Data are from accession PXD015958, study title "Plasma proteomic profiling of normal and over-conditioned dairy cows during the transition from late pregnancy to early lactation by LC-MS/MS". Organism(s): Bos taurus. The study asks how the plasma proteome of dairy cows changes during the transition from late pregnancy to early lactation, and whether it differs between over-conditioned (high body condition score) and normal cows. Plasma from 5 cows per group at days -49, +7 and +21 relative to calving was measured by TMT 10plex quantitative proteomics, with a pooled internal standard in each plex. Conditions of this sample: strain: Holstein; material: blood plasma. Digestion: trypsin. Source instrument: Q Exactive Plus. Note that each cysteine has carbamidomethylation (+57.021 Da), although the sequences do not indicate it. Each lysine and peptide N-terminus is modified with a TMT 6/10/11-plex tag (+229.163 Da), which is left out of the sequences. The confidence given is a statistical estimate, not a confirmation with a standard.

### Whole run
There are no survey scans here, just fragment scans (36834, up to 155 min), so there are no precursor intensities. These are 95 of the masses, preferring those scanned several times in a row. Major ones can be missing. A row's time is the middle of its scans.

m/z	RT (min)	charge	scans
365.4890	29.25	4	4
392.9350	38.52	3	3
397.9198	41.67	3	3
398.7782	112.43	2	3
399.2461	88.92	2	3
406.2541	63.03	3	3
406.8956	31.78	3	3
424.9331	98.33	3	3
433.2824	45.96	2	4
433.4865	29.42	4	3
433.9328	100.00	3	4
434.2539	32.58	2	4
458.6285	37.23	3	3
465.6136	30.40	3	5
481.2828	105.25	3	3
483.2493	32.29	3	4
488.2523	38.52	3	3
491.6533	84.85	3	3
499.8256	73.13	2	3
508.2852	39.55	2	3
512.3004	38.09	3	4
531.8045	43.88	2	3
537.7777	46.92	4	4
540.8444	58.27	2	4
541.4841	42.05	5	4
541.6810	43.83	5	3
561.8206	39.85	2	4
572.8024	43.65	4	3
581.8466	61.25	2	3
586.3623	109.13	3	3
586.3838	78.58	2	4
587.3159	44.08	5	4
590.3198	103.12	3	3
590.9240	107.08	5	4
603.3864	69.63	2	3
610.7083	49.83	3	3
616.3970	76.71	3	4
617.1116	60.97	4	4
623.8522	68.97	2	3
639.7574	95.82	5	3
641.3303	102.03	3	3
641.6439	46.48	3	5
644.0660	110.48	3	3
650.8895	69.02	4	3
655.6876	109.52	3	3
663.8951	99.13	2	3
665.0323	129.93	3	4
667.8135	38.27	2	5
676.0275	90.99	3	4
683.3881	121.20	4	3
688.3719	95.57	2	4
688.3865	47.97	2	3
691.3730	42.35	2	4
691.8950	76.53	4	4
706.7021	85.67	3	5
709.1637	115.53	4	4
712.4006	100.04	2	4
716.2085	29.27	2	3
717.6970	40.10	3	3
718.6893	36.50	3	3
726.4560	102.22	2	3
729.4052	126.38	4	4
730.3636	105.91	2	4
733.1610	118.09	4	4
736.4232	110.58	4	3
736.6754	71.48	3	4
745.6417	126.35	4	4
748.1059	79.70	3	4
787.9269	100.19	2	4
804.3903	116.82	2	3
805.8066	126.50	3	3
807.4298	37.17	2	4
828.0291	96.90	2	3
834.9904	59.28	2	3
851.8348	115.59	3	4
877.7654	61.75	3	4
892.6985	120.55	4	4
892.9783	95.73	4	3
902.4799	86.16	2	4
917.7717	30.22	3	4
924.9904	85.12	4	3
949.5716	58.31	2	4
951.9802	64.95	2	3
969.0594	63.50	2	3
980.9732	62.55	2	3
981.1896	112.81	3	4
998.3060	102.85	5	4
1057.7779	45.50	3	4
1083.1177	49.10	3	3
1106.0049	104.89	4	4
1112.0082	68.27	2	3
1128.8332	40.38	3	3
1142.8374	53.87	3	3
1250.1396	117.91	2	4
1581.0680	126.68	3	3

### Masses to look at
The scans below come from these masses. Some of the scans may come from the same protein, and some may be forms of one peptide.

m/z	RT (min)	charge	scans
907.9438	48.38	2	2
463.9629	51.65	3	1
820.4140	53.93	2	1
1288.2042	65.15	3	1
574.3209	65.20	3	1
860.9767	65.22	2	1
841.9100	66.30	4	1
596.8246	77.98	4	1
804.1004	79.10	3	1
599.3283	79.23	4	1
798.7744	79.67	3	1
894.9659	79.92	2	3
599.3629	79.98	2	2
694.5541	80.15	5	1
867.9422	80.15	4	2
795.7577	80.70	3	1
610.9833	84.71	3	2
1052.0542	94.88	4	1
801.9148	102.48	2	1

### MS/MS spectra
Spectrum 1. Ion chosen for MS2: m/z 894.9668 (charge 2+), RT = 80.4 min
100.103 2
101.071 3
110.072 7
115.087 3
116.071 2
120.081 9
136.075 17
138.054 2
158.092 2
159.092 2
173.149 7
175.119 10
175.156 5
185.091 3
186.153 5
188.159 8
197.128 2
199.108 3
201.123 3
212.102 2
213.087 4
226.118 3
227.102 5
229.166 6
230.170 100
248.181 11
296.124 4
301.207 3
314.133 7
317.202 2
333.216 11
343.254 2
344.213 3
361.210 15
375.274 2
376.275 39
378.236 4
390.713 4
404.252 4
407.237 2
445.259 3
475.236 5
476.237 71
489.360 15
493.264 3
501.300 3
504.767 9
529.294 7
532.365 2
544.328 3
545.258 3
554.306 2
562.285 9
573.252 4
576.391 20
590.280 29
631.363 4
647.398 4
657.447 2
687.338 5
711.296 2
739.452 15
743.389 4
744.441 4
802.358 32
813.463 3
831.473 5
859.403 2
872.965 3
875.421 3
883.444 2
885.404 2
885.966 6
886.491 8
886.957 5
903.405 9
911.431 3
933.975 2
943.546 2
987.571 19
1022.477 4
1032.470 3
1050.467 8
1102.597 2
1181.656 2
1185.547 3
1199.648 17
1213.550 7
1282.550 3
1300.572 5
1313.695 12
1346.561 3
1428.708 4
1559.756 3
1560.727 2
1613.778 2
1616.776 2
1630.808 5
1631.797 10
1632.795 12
Best match: MDNPDTFYSLK
Estimated probability: 99%
Annotated peaks: 120.081 is imm. F; 136.075 is imm. Y; 185.091 is PD-CO internal; 201.123 is SL internal; 212.102 is NP internal; 213.087 is PD internal; 230.170 is tag ion; 296.124 is PDT-H2O internal; 314.133 is PDT internal; 333.216 is a1; 361.210 is b1; 376.275 is y1; 476.237 is b2; 489.360 is y2; 562.285 is a3; 573.252 is b3-NH3; 576.391 is y3; 590.280 is b3; 687.338 is b4; 711.296 is PDTFYS internal; 739.452 is y4; 802.358 is b5; 885.404 is b6-H2O; 885.966 is p-H2O^2; 903.405 is b6; 987.571 is y6; 1022.477 is a7; 1032.470 is b7-H2O; 1050.467 is b7; 1102.597 is y7; 1199.648 is y8; 1282.550 is b9-H2O; 1300.572 is b9; 1313.695 is y9; 1428.708 is y10

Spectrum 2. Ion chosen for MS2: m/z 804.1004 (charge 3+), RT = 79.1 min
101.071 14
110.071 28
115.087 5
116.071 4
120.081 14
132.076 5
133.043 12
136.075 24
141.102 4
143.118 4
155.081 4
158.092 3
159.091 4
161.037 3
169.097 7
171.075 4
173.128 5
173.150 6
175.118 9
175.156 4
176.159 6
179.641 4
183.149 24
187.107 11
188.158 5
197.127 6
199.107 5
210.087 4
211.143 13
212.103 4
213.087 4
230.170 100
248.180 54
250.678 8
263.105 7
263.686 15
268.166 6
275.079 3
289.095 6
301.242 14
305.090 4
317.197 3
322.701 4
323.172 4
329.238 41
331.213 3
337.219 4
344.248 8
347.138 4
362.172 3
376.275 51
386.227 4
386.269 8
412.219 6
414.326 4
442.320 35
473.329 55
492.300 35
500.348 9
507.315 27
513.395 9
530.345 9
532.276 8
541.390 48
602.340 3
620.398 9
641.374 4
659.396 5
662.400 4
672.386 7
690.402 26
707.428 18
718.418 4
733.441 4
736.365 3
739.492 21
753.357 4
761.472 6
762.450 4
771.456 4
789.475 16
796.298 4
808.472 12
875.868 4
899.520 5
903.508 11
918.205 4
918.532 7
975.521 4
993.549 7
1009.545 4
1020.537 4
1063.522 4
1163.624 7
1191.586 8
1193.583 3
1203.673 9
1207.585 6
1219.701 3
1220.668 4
Best match: VYPTVNCQP[+15.9949]LGQTSLMK
Estimated probability: 99%
Annotated peaks: 101.071 is imm. Q; 133.043 is imm. C(cam); 136.075 is imm. Y; 230.170 is tag ion; 301.242 is a1; 329.238 is b1; 362.172 is YPT internal; 376.275 is y1; 412.219 is PTVN internal; 492.300 is b2; 507.315 is y2; 620.398 is y3; 672.386 is b4-H2O; 690.402 is b4; 707.428 is y4; 761.472 is a5; 771.456 is b5-H2O; 789.475 is b5; 808.472 is y5; 903.508 is b6; 918.532 is y6-H2O; 993.549 is y7; 1191.586 is b8; 1219.701 is y9

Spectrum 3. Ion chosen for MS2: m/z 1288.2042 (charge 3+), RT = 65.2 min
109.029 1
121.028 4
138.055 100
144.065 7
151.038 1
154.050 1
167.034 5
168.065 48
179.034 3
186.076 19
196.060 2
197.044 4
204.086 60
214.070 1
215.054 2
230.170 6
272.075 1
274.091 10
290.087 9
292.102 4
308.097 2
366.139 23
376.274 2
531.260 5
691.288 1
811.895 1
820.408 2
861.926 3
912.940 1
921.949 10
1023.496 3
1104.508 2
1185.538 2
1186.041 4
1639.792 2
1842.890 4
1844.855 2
Best match: EGDCPFQSN[+2220.7674]K at M+2
Estimated probability: 90%
Annotated peaks: 138.055 is HexNAc fragment oxonium; 144.065 is HexNAc fragment oxonium; 168.065 is HexNAc-2H2O oxonium; 186.076 is HexNAc-H2O oxonium; 204.086 is HexNAc oxonium; 230.170 is tag ion; 274.091 is NeuAc-H2O oxonium; 290.087 is NeuGc-H2O oxonium; 292.102 is NeuAc oxonium; 308.097 is NeuGc oxonium; 366.139 is HexHexNAc oxonium; 376.274 is y1; 531.260 is b3; 691.288 is b4; 820.408 is Y0^2; 921.949 is Y1^2; 1023.496 is Y2^2; 1104.508 is Y3^2; 1185.538 is Y4^2; 1186.041 is Y4^2 isotope; 1639.792 is Y0; 1842.890 is Y1

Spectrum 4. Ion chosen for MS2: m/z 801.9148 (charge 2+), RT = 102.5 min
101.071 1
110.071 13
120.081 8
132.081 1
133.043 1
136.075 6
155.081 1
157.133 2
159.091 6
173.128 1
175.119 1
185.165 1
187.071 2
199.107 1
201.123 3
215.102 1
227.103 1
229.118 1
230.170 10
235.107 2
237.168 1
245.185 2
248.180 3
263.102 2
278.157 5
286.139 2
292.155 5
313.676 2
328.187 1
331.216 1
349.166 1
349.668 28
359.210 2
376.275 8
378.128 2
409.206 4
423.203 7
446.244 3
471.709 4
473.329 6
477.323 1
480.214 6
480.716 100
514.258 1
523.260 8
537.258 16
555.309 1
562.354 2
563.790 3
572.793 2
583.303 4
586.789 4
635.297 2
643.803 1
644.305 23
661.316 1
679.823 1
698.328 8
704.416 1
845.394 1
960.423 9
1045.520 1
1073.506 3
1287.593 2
Best match: ESHDFDLVDALL
Estimated probability: 99%
Annotated peaks: 110.071 is imm. H; 120.081 is imm. F; 187.071 is DA internal; 201.123 is DL-CO internal; 215.102 is VD internal; 229.118 is DL internal; 230.170 is tag ion; 235.107 is DF-CO internal; 245.185 is y2; 263.102 is DF internal; 286.139 is VDA internal; 328.187 is DLV internal; 331.216 is a1; 359.210 is b1; 378.128 is DFD internal; 446.244 is b2; 471.709 is b6-H2O^2; 480.716 is b6^2; 537.258 is b7^2; 555.309 is a3; 583.303 is b3; 586.789 is b8^2; 635.297 is b9-H2O^2; 644.305 is b9^2; 679.823 is b10^2; 698.328 is b4; 845.394 is b5; 960.423 is b6; 1073.506 is b7; 1287.593 is b9

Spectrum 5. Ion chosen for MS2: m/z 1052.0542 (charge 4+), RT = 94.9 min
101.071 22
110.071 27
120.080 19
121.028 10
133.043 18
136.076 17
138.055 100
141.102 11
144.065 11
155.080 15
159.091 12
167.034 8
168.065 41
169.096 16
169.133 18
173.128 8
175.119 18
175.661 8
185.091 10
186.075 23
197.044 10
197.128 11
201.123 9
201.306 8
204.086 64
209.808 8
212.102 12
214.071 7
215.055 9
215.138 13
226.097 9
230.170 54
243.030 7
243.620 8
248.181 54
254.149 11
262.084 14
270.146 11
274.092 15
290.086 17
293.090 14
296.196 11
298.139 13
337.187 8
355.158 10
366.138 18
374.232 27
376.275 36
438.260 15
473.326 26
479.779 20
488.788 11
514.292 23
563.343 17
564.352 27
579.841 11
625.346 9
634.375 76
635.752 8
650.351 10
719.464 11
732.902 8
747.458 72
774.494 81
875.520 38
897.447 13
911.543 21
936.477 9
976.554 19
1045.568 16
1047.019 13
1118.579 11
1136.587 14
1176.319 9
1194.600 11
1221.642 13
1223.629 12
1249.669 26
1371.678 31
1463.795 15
Best match: FSVAIQTCLITPAEGPVVTAQYECLGCVHPISTK
Estimated probability: 90%
Annotated peaks: 101.071 is imm. Q; 110.071 is imm. H; 120.080 is imm. F; 133.043 is imm. C(cam); 136.076 is imm. Y; 230.170 is tag ion; 254.149 is GPV internal; 296.196 is PVV internal; 298.139 is PAE internal; 355.158 is PAEG internal; 376.275 is y1; 563.343 is b3; 564.352 is y3; 634.375 is b4; 719.464 is a5; 747.458 is b5; 774.494 is y5; 875.520 is b6; 911.543 is y6; 976.554 is b7; 1047.019 is y16^2; 1118.579 is b8-H2O; 1136.587 is b8; 1194.600 is y19^2; 1249.669 is b9; 1371.678 is y23^2; 1463.795 is b11

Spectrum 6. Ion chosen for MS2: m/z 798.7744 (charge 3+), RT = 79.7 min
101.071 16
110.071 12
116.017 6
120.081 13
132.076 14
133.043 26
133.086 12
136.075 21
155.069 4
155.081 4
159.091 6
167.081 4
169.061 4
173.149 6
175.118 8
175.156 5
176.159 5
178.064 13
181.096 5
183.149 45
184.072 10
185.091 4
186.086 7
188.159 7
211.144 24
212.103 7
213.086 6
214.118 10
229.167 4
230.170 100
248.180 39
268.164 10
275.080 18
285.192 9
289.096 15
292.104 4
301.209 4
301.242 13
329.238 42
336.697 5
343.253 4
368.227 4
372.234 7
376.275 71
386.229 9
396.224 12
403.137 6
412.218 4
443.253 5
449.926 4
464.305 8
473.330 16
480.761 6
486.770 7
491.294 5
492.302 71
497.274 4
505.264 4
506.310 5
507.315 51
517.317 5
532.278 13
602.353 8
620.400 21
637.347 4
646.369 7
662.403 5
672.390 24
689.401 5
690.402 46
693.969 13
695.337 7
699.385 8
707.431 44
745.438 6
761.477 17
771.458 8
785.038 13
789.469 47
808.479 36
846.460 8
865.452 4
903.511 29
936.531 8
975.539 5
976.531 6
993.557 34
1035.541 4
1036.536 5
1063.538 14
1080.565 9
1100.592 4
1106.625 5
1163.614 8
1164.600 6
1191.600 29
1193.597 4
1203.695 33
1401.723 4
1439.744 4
Compared with scan 2, this peptide measures about 15.98 Da lighter. Recurring here: scan 2's b6, b8, y1, y2, y3, y4, y5 and y7.
Best match: VYPTVNCQPLGQTSLMK
Estimated probability: 90%
Annotated peaks: 101.071 is imm. Q; 133.043 is imm. C(cam); 136.075 is imm. Y; 183.149 is PL-CO internal; 186.086 is GQ internal; 211.144 is PL internal; 214.118 is VN internal; 230.170 is tag ion; 268.164 is PLG internal; 275.080 is NC internal; 289.096 is CQ internal; 301.242 is a1; 329.238 is b1; 376.275 is y1; 396.224 is QPLG internal; 403.137 is NCQ internal; 412.218 is PTVN internal; 464.305 is a2; 492.302 is b2; 497.274 is PLGQT internal; 507.315 is y2; 602.353 is y9^2; 620.400 is y3; 662.403 is a4; 672.390 is b4-H2O; 690.402 is b4; 707.431 is y4; 761.477 is a5; 771.458 is b5-H2O; 789.469 is b5; 808.479 is y5; 903.511 is b6; 936.531 is y6; 975.539 is y7-H2O; 976.531 is y7-NH3; 993.557 is y7; 1035.541 is a7; 1036.536 is a7 isotope; 1063.538 is b7; 1191.600 is b8; 1203.695 is y9

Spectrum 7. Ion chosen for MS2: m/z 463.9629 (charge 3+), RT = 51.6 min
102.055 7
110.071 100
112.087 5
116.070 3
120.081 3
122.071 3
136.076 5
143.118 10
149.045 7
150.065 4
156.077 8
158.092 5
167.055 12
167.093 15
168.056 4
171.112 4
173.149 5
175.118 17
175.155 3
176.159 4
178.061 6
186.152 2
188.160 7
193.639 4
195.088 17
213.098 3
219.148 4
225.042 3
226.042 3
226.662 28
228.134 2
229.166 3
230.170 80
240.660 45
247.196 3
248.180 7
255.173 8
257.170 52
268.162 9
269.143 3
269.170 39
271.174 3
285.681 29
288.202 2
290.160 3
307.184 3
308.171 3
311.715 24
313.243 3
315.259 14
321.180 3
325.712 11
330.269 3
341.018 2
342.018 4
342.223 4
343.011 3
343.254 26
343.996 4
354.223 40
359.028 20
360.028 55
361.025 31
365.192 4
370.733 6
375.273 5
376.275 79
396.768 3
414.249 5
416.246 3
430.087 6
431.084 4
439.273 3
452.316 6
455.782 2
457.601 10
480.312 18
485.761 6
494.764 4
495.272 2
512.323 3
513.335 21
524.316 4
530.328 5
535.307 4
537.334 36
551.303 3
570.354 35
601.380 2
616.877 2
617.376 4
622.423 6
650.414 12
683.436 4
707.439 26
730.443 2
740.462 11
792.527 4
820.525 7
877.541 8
Best match: LHGLGLGHK
Estimated probability: 99%
Annotated peaks: 110.071 is imm. H; 143.118 is GL-CO internal; 167.093 is HG-CO internal; 171.112 is GL internal; 195.088 is HG internal; 228.134 is GLG internal; 230.170 is tag ion; 240.660 is b2^2; 257.170 is y2^2; 269.170 is b3^2; 285.681 is y3^2; 308.171 is HGL internal; 315.259 is a1; 325.712 is b4^2; 342.223 is y4^2; 343.254 is b1; 354.223 is b5^2; 365.192 is HGLG internal; 370.733 is y5^2; 376.275 is y1; 439.273 is b7^2; 452.316 is a2; 455.782 is y7^2; 480.312 is b2; 513.335 is y2; 524.316 is y8^2; 537.334 is b3; 570.354 is y3; 622.423 is a4; 650.414 is b4; 683.436 is y4; 707.439 is b5; 740.462 is y5; 792.527 is a6; 820.525 is b6; 877.541 is b7

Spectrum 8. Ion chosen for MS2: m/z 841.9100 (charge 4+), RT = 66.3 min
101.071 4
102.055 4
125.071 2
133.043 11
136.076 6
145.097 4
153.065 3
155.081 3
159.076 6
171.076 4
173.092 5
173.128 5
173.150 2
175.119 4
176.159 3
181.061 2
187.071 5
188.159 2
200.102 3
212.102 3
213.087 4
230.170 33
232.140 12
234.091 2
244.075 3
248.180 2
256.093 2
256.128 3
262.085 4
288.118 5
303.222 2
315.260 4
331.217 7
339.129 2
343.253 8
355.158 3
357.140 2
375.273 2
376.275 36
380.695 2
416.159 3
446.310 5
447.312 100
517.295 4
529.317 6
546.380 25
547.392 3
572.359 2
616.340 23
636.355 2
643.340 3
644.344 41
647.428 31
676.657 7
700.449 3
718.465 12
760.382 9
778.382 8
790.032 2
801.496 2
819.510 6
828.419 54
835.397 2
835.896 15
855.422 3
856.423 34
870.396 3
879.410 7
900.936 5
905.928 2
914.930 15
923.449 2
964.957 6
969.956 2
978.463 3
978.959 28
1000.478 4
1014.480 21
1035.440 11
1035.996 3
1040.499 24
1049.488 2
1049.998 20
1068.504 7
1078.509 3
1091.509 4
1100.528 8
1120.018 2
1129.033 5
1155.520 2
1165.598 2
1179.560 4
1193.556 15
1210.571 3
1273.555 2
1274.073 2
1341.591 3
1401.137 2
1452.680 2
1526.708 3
Best match: TWQDCDYKDSAQAATGECTATVAK
Estimated probability: 90%
Annotated peaks: 101.071 is imm. Q; 102.055 is imm. E; 133.043 is imm. C(cam); 136.076 is imm. Y; 145.097 is AT-CO internal; 155.081 is AT-H2O internal; 159.076 is SA internal; 173.092 is AT internal; 187.071 is GE internal; 200.102 is AQ internal; 230.170 is tag ion; 234.091 is CT-CO internal; 244.075 is CT-H2O internal; 262.085 is CT internal; 288.118 is TGE internal; 303.222 is a1; 331.217 is b1; 376.275 is y1; 447.312 is y2; 517.295 is b2; 546.380 is y3; 636.355 is DYK internal; 647.428 is y4; 700.449 is y5-H2O; 718.465 is y5; 760.382 is b4; 778.382 is b8^2; 801.496 is y6-H2O; 819.510 is y6; 835.896 is b9^2; 879.410 is b10^2; 905.928 is b11-H2O^2; 914.930 is b11^2; 969.956 is b12-H2O^2; 978.959 is b12^2; 1014.480 is b13^2; 1035.440 is b6; 1049.998 is b14^2; 1091.509 is b15-H2O^2; 1100.528 is b15^2; 1120.018 is b16-H2O^2; 1129.033 is b16^2; 1165.598 is y9; 1193.556 is b17^2; 1401.137 is b21-H2O^2

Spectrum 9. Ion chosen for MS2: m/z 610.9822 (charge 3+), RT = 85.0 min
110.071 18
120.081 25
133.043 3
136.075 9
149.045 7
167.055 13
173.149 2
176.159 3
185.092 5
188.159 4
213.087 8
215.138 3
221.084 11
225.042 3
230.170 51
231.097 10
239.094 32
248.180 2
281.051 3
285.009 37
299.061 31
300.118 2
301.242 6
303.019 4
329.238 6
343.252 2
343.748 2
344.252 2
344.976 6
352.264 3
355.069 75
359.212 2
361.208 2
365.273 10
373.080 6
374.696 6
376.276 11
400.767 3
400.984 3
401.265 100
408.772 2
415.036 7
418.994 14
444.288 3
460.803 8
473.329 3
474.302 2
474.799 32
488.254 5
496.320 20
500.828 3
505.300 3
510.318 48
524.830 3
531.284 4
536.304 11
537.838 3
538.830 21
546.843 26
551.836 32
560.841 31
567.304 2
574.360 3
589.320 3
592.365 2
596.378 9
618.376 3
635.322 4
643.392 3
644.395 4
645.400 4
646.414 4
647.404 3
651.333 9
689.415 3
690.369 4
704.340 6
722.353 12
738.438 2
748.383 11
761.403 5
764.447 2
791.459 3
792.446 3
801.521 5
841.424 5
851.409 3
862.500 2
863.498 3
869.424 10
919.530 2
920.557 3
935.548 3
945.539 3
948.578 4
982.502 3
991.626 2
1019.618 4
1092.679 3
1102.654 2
Best match: EEFSFLTPDCK
Estimated probability: 90%
Annotated peaks: 120.081 is imm. F; 133.043 is imm. C(cam); 230.170 is tag ion; 359.212 is b1; 374.696 is y4^2; 376.276 is y1; 488.254 is b2; 536.304 is y2; 635.322 is b3; 651.333 is y3; 704.340 is b4-H2O; 722.353 is b4; 748.383 is y4; 841.424 is a5; 851.409 is b5-H2O; 869.424 is b5; 982.502 is b6

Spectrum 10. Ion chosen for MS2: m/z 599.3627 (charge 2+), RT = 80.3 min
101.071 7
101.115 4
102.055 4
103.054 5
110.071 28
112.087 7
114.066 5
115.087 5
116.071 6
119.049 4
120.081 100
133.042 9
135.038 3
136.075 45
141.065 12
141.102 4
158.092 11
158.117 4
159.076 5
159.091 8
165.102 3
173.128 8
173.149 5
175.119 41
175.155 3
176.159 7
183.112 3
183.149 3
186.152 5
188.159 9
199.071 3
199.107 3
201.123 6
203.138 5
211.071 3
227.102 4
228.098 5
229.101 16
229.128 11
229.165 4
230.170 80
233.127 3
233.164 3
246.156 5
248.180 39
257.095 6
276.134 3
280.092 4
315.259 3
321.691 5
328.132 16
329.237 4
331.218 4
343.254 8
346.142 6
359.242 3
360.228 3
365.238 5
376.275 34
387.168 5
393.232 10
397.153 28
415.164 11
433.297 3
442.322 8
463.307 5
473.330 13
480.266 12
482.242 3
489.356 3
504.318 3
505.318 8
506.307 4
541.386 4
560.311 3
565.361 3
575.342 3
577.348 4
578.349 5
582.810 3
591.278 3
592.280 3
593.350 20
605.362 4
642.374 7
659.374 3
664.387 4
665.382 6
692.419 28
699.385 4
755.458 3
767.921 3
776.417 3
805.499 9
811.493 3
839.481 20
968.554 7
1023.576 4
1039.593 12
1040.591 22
Best match: YSIVFIAR
Estimated probability: 99%
Annotated peaks: 112.087 is imm. R-NH3; 120.081 is imm. F; 136.075 is imm. Y; 158.092 is y1-NH3; 175.119 is y1; 229.128 is y2-NH3; 230.170 is tag ion; 246.156 is y2; 359.242 is y3; 360.228 is IVF internal; 365.238 is a1; 393.232 is b1; 480.266 is b2; 506.307 is y4; 565.361 is a3; 575.342 is b3-H2O; 593.350 is b3; 692.419 is b4; 805.499 is y7; 811.493 is a5; 839.481 is b5

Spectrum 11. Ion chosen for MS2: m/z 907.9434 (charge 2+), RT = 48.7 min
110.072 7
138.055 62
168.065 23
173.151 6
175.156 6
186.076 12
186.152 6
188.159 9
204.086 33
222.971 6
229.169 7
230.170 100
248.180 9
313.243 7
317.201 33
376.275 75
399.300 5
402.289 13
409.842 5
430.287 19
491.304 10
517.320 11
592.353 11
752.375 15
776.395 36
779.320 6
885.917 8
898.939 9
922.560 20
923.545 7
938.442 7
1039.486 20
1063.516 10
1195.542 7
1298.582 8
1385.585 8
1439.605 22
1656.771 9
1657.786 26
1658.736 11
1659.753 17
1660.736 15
Best match: SLSSGDTGECTDK
Estimated probability: 99%
Annotated peaks: 230.170 is tag ion; 317.201 is b1; 376.275 is y1; 402.289 is a2; 430.287 is b2; 491.304 is y2; 517.320 is b3; 592.353 is y3; 752.375 is y4; 776.395 is b6; 898.939 is p-H2O^2; 938.442 is y6; 1039.486 is y7; 1063.516 is b9; 1298.582 is y10; 1385.585 is y11; 1439.605 is b12

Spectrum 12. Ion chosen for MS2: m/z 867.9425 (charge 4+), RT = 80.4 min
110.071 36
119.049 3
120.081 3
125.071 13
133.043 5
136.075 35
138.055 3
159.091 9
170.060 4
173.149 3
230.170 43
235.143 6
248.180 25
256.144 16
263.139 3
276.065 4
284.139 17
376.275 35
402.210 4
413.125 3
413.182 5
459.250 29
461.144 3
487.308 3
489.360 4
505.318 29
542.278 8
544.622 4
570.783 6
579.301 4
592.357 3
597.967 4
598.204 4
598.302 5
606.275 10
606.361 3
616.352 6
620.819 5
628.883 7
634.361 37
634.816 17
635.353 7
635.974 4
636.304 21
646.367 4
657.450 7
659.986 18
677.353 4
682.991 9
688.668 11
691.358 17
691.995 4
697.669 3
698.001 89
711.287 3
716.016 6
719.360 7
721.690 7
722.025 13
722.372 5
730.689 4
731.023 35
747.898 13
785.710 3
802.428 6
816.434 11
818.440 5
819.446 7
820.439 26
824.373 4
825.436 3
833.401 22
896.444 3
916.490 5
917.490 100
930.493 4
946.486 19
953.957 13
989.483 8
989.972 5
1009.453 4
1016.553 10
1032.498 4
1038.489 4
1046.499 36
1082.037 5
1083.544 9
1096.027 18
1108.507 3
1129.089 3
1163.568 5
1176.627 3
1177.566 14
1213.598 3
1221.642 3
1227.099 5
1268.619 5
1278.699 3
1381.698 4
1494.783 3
Best match: SCEINIHGQILHCDANVYVVPWEEK
Estimated probability: 99%
Annotated peaks: 110.071 is imm. H; 133.043 is imm. C(cam); 136.075 is imm. Y; 159.091 is imm. W; 230.170 is tag ion; 235.143 is VY-CO internal; 256.144 is PW-CO internal; 263.139 is VY internal; 276.065 is CD internal; 284.139 is PW internal; 376.275 is y1; 402.210 is y4-NH3^2; 413.125 is HCD internal; 413.182 is PWE internal; 459.250 is y5^2; 461.144 is CDAN internal; 487.308 is y2-H2O; 505.318 is y2; 542.278 is b7^2; 544.622 is b12^3; 570.783 is b8^2; 597.967 is b13^3; 598.302 is b13^3 isotope; 606.275 is b3; 616.352 is y3-H2O; 634.361 is y3; 634.816 is b9^2; 636.304 is b14^3; 659.986 is b15^3; 691.358 is b10^2; 698.001 is b16^3; 719.360 is b4; 731.023 is b17^3; 747.898 is b11^2; 802.428 is y4-H2O; 816.434 is b12^2; 820.439 is y4; 833.401 is b5; 896.444 is b13^2; 917.490 is y5; 946.486 is b6; 953.957 is b14^2; 989.483 is b15^2; 1016.553 is y6; 1046.499 is b16^2; 1083.544 is b7; 1096.027 is b17^2; 1177.566 is b18^2; 1227.099 is b19^2; 1268.619 is b9; 1278.699 is y8; 1381.698 is b10; 1494.783 is b11

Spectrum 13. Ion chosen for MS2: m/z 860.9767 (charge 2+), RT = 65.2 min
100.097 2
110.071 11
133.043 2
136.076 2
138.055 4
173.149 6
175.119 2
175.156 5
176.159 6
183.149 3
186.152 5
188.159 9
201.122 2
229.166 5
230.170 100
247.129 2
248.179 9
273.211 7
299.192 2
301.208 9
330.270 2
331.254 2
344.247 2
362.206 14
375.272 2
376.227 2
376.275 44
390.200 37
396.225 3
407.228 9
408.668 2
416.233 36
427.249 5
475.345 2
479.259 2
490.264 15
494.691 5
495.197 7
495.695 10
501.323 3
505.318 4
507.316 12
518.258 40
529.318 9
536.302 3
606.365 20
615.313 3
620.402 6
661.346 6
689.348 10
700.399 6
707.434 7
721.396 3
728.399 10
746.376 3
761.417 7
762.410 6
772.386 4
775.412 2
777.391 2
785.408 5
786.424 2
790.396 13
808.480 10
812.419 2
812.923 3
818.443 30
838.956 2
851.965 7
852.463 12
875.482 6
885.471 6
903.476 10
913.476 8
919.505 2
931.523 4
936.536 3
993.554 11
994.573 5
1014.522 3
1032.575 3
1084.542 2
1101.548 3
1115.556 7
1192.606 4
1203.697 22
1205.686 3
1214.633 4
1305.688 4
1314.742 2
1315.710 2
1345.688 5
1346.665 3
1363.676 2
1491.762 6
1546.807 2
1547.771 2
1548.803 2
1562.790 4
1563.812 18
Against scan 6, this peptide measures about 673.36 Da lighter. Recurring here: scan 6's y1, y2, y3, y4, y5, y6, y7 and y9.
Best match: CQPLGQTSLMK
Estimated probability: 99%
Annotated peaks: 133.043 is imm. C(cam); 230.170 is tag ion; 362.206 is a1; 376.275 is y1; 390.200 is b1; 396.225 is y5-NH3^2; 490.264 is a2; 507.316 is y2; 518.258 is b2; 615.313 is b3; 620.402 is y3; 700.399 is a4; 707.434 is y4; 728.399 is b4; 785.408 is b5; 808.480 is y5; 851.965 is p-H2O^2; 852.463 is p-NH3^2; 913.476 is b6; 919.505 is y6-NH3; 936.536 is y6; 993.554 is y7; 1014.522 is b7; 1084.542 is b8-NH3; 1101.548 is b8; 1203.697 is y9; 1214.633 is b9; 1314.742 is y10-NH3; 1345.688 is b10

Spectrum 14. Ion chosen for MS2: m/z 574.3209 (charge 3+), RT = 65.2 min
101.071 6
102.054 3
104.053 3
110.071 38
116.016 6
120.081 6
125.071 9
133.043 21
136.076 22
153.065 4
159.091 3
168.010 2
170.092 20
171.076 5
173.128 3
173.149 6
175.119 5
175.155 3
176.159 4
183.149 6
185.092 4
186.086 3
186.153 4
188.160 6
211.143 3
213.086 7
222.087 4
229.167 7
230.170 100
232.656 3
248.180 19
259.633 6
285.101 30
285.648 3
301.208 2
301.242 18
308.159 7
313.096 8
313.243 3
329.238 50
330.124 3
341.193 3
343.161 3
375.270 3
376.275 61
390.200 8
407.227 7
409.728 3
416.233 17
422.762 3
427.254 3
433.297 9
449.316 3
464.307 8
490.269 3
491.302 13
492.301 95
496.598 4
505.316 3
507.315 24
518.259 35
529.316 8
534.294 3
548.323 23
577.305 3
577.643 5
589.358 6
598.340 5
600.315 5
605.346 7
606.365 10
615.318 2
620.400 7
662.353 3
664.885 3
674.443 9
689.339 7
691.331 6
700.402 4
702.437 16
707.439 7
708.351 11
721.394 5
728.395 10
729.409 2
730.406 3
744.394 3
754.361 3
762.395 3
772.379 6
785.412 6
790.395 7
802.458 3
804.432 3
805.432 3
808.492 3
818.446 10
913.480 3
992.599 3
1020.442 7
The same neutral mass as scan 13, in a different charge state and at about the same time. Recurring here: that scan's b1, b2, b4, b5, b6, y1, y2 and y3.
Best match: CQPLGQTSLMK
Estimated probability: 99%
Annotated peaks: 101.071 is imm. Q; 104.053 is imm. M; 133.043 is imm. C(cam); 230.170 is tag ion; 376.275 is y1; 390.200 is b1; 507.315 is y2; 518.259 is b2; 620.400 is y3; 700.402 is a4; 728.395 is b4; 785.412 is b5; 913.480 is b6

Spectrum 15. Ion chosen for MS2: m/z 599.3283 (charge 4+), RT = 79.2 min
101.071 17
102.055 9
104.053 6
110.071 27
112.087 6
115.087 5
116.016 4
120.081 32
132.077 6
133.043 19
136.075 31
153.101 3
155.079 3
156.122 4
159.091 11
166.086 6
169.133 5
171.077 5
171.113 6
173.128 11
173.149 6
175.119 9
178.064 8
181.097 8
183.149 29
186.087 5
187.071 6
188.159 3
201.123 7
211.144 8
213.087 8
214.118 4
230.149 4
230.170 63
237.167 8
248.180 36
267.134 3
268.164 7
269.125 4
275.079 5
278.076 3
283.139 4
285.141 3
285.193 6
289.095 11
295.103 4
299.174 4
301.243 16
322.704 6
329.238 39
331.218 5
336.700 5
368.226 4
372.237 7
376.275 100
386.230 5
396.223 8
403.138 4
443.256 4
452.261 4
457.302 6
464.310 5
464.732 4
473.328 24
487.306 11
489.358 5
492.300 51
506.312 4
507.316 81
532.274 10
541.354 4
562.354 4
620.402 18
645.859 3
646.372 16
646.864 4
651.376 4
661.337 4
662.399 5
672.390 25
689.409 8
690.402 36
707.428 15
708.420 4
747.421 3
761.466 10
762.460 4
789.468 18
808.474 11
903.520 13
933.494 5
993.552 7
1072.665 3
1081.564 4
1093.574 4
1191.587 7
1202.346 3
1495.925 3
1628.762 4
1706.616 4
The same neutral mass as scan 6, at another charge and at about the same time. The peaks in common include scan 6's b6, b8, y1, y2, y3, y4, y5 and y7.
Best match: VYPTVNCQPLGQTSLMK
Estimated probability: 99%
Annotated peaks: 101.071 is imm. Q; 104.053 is imm. M; 133.043 is imm. C(cam); 136.075 is imm. Y; 171.113 is LG internal; 173.128 is TV-CO internal; 183.149 is PL-CO internal; 186.087 is GQ internal; 201.123 is TV internal; 211.144 is PL internal; 214.118 is VN internal; 230.170 is tag ion; 268.164 is PLG internal; 275.079 is NC internal; 289.095 is CQ internal; 301.243 is a1; 329.238 is b1; 376.275 is y1; 396.223 is y5-NH3^2; 403.138 is NCQ internal; 464.310 is a2; 492.300 is b2; 507.316 is y2; 620.402 is y3; 672.390 is b4-H2O; 689.409 is y4-H2O; 690.402 is b4; 707.428 is y4; 789.468 is b5; 808.474 is y5; 903.520 is b6; 993.552 is y7; 1191.587 is b8

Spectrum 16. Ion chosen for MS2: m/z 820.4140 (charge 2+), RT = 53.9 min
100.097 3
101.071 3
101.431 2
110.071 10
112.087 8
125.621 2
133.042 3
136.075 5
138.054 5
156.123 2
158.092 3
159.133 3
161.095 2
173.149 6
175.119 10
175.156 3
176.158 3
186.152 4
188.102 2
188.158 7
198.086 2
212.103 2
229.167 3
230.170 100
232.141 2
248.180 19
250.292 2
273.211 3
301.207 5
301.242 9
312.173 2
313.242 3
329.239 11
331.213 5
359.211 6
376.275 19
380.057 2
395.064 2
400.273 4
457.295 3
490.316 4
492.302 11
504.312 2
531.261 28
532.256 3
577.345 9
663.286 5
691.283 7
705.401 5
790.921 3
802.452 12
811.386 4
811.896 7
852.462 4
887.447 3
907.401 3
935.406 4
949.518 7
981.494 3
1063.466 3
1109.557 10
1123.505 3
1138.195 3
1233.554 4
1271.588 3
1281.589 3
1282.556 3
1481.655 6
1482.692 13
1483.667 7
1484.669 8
Best match: EGDCPFQSNK
Estimated probability: 99%
Annotated peaks: 101.071 is imm. Q; 133.042 is imm. C(cam); 230.170 is tag ion; 331.213 is a1; 359.211 is b1; 376.275 is y1; 490.316 is y2; 531.261 is b3; 577.345 is y3; 691.283 is b4; 705.401 is y4; 811.386 is p-H2O^2; 811.896 is p-NH3^2; 852.462 is y5; 935.406 is b6; 949.518 is y6; 1063.466 is b7; 1109.557 is y7; 1281.589 is y9

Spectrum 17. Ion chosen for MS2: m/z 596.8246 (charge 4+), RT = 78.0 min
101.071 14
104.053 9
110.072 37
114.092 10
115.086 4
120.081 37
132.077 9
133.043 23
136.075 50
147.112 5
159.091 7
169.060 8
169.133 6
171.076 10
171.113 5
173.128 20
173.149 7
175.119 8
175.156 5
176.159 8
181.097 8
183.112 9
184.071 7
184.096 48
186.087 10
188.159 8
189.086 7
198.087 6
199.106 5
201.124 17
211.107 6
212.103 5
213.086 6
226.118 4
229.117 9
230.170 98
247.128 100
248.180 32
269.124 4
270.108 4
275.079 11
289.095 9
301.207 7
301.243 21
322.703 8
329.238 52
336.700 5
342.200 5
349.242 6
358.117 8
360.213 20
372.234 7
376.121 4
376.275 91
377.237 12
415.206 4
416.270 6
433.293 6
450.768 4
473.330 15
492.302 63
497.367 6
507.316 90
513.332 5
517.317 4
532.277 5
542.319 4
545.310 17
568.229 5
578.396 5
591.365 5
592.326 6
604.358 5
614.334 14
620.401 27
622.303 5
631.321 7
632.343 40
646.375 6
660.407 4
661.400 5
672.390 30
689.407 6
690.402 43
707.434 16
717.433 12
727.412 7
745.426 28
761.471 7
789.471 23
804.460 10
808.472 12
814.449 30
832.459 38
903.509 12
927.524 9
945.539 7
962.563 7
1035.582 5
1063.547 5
Best match: VYPTVNCQSLGQTSLMK
Estimated probability: 99%
Annotated peaks: 101.071 is imm. Q; 104.053 is imm. M; 133.043 is imm. C(cam); 136.075 is imm. Y; 230.170 is tag ion; 301.243 is a1; 329.238 is b1; 376.275 is y1; 492.302 is b2; 507.316 is y2; 545.310 is y8-NH3^2; 592.326 is p-H2O^4; 620.401 is y3; 672.390 is b4-H2O; 690.402 is b4; 707.434 is y4; 761.471 is a5; 789.471 is b5; 808.472 is y5; 903.509 is b6; 1063.547 is b7

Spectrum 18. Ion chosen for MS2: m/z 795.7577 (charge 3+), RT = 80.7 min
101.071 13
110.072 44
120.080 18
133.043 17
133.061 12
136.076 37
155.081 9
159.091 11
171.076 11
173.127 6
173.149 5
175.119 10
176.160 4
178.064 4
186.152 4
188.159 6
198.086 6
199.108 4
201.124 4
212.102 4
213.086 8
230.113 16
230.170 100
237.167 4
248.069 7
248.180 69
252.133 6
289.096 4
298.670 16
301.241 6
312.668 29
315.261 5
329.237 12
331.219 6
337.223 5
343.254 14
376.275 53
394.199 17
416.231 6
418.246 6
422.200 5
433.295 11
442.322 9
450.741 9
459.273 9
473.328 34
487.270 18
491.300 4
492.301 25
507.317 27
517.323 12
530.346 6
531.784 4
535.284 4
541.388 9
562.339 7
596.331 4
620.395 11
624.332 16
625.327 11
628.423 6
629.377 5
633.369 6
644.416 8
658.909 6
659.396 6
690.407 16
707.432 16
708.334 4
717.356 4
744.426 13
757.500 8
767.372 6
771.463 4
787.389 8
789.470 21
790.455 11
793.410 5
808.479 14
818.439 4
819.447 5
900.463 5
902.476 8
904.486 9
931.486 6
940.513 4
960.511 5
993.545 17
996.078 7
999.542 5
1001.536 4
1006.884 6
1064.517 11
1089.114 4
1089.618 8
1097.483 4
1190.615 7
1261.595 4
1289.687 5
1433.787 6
Relative to scan 17, the neutral mass is about 0.98 Da heavier. Recurring here: scan 17's b2, b4, b5, y1, y2, y3, y4 and y5. Shifted by that mass: that scan's b6 to 904.486, b7 to 1064.517.
Best match: VYPTVN[+0.9840]CQSLGQTSLMK
Estimated probability: 98%
Annotated peaks: 101.071 is imm. Q; 133.043 is imm. C(cam); 136.076 is imm. Y; 230.170 is tag ion; 301.241 is a1; 329.237 is b1; 376.275 is y1; 492.301 is b2; 507.317 is y2; 620.395 is y3; 690.407 is b4; 707.432 is y4; 771.463 is b5-H2O; 789.470 is b5; 790.455 is y5-H2O; 808.479 is y5; 904.486 is b6; 993.545 is y7; 1064.517 is b7; 1089.618 is y8-NH3; 1261.595 is b9-H2O

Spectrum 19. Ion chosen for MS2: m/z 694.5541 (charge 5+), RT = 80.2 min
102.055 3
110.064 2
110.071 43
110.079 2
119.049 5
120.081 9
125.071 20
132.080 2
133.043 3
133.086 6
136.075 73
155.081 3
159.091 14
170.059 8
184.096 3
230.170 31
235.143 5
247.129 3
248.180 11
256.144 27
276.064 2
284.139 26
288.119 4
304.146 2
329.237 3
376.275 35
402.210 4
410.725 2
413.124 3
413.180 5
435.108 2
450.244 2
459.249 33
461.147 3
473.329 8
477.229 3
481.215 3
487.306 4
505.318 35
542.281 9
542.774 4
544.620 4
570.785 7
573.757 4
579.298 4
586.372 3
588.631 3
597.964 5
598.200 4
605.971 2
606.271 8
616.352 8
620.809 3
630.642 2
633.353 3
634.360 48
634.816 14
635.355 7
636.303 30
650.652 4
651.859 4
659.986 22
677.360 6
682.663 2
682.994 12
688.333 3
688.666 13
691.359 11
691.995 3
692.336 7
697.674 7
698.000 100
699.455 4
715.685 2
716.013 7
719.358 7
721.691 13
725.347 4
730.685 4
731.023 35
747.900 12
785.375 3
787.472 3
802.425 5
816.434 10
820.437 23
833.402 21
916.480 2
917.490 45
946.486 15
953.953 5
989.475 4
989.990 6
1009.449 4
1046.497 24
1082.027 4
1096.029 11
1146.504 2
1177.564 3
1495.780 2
The same neutral mass as scan 12, in a different charge state and at about the same time. The peaks in common include that scan's b17^3, b18^2, y1, y2, y3, y4, y5 and y5^2.
Best match: SCEINIHGQILHCDANVYVVPWEEK
Estimated probability: 99%
Annotated peaks: 102.055 is imm. E; 110.071 is imm. H; 133.043 is imm. C(cam); 136.075 is imm. Y; 159.091 is imm. W; 230.170 is tag ion; 256.144 is PW-CO internal; 276.064 is CD internal; 284.139 is PW internal; 376.275 is y1; 402.210 is y4-NH3^2; 410.725 is y4^2; 413.124 is HCD internal; 413.180 is PWE internal; 450.244 is y5-H2O^2; 459.249 is y5^2; 461.147 is CDAN internal; 477.229 is b2; 487.306 is y2-H2O; 505.318 is y2; 542.281 is b7^2; 544.620 is b12^3; 570.785 is b8^2; 597.964 is b13^3; 606.271 is b3; 616.352 is y3-H2O; 634.360 is y3; 634.816 is b9^2; 636.303 is b14^3; 659.986 is b15^3; 691.359 is b10^2; 698.000 is b16^3; 719.358 is b4; 731.023 is b17^3; 747.900 is b11^2; 785.375 is b18^3; 802.425 is y4-H2O; 816.434 is b12^2; 820.437 is y4; 833.402 is b5; 917.490 is y5; 946.486 is b6; 953.953 is b14^2; 989.475 is b15^2; 1046.497 is b16^2; 1096.029 is b17^2; 1177.564 is b18^2

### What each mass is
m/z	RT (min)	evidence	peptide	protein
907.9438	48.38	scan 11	SLSSGDTGECTDK	KNG1 (or a close relative)
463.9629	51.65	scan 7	LHGLGLGHK	KNG1 (or a close relative)
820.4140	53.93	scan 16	EGDCPFQSNK	KNG1 (or a close relative)
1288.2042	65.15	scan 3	EGDCPFQSN[+2220.7674]K at M+2	KNG1 (or a close relative)
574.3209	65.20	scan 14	CQPLGQTSLMK	KNG1 (or a close relative)
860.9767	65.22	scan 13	CQPLGQTSLMK	KNG1 (or a close relative)
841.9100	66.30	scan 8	TWQDCDYKDSAQAATGECTATVAK	KNG1
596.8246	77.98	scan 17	VYPTVNCQSLGQTSLMK	a variant or close relative of KNG1
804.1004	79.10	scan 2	VYPTVNCQP[+15.9949]LGQTSLMK	KNG1 (or a close relative)
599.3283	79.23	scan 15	VYPTVNCQPLGQTSLMK	KNG1 (or a close relative)
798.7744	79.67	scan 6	VYPTVNCQPLGQTSLMK	KNG1 (or a close relative)
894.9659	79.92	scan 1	MDNPDTFYSLK	KNG1 (or a close relative)
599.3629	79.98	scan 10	YSIVFIAR	KNG1 (or a close relative)
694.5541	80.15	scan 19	SCEINIHGQILHCDANVYVVPWEEK	KNG1 (or a close relative)
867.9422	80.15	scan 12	SCEINIHGQILHCDANVYVVPWEEK	KNG1 (or a close relative)
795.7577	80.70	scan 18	VYPTVN[+0.9840]CQSLGQTSLMK	a variant or close relative of KNG1
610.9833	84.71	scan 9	EEFSFLTPDCK	KNG1 (or a close relative)
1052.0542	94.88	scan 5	FSVAIQTCLITPAEGPVVTAQYECLGCVHPISTK	KNG1 (or a close relative)
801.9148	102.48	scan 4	ESHDFDLVDALL	KNG1 (or a close relative)

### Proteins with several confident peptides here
- Scans 1, 2, 3, 4, 5, 6, 7, 8, 9, 10, 11, 12, 13, 14, 15, 16, 17, 18 and 19: 13 peptides of Kininogen-1 (KNG1, P01044) or of its close relatives.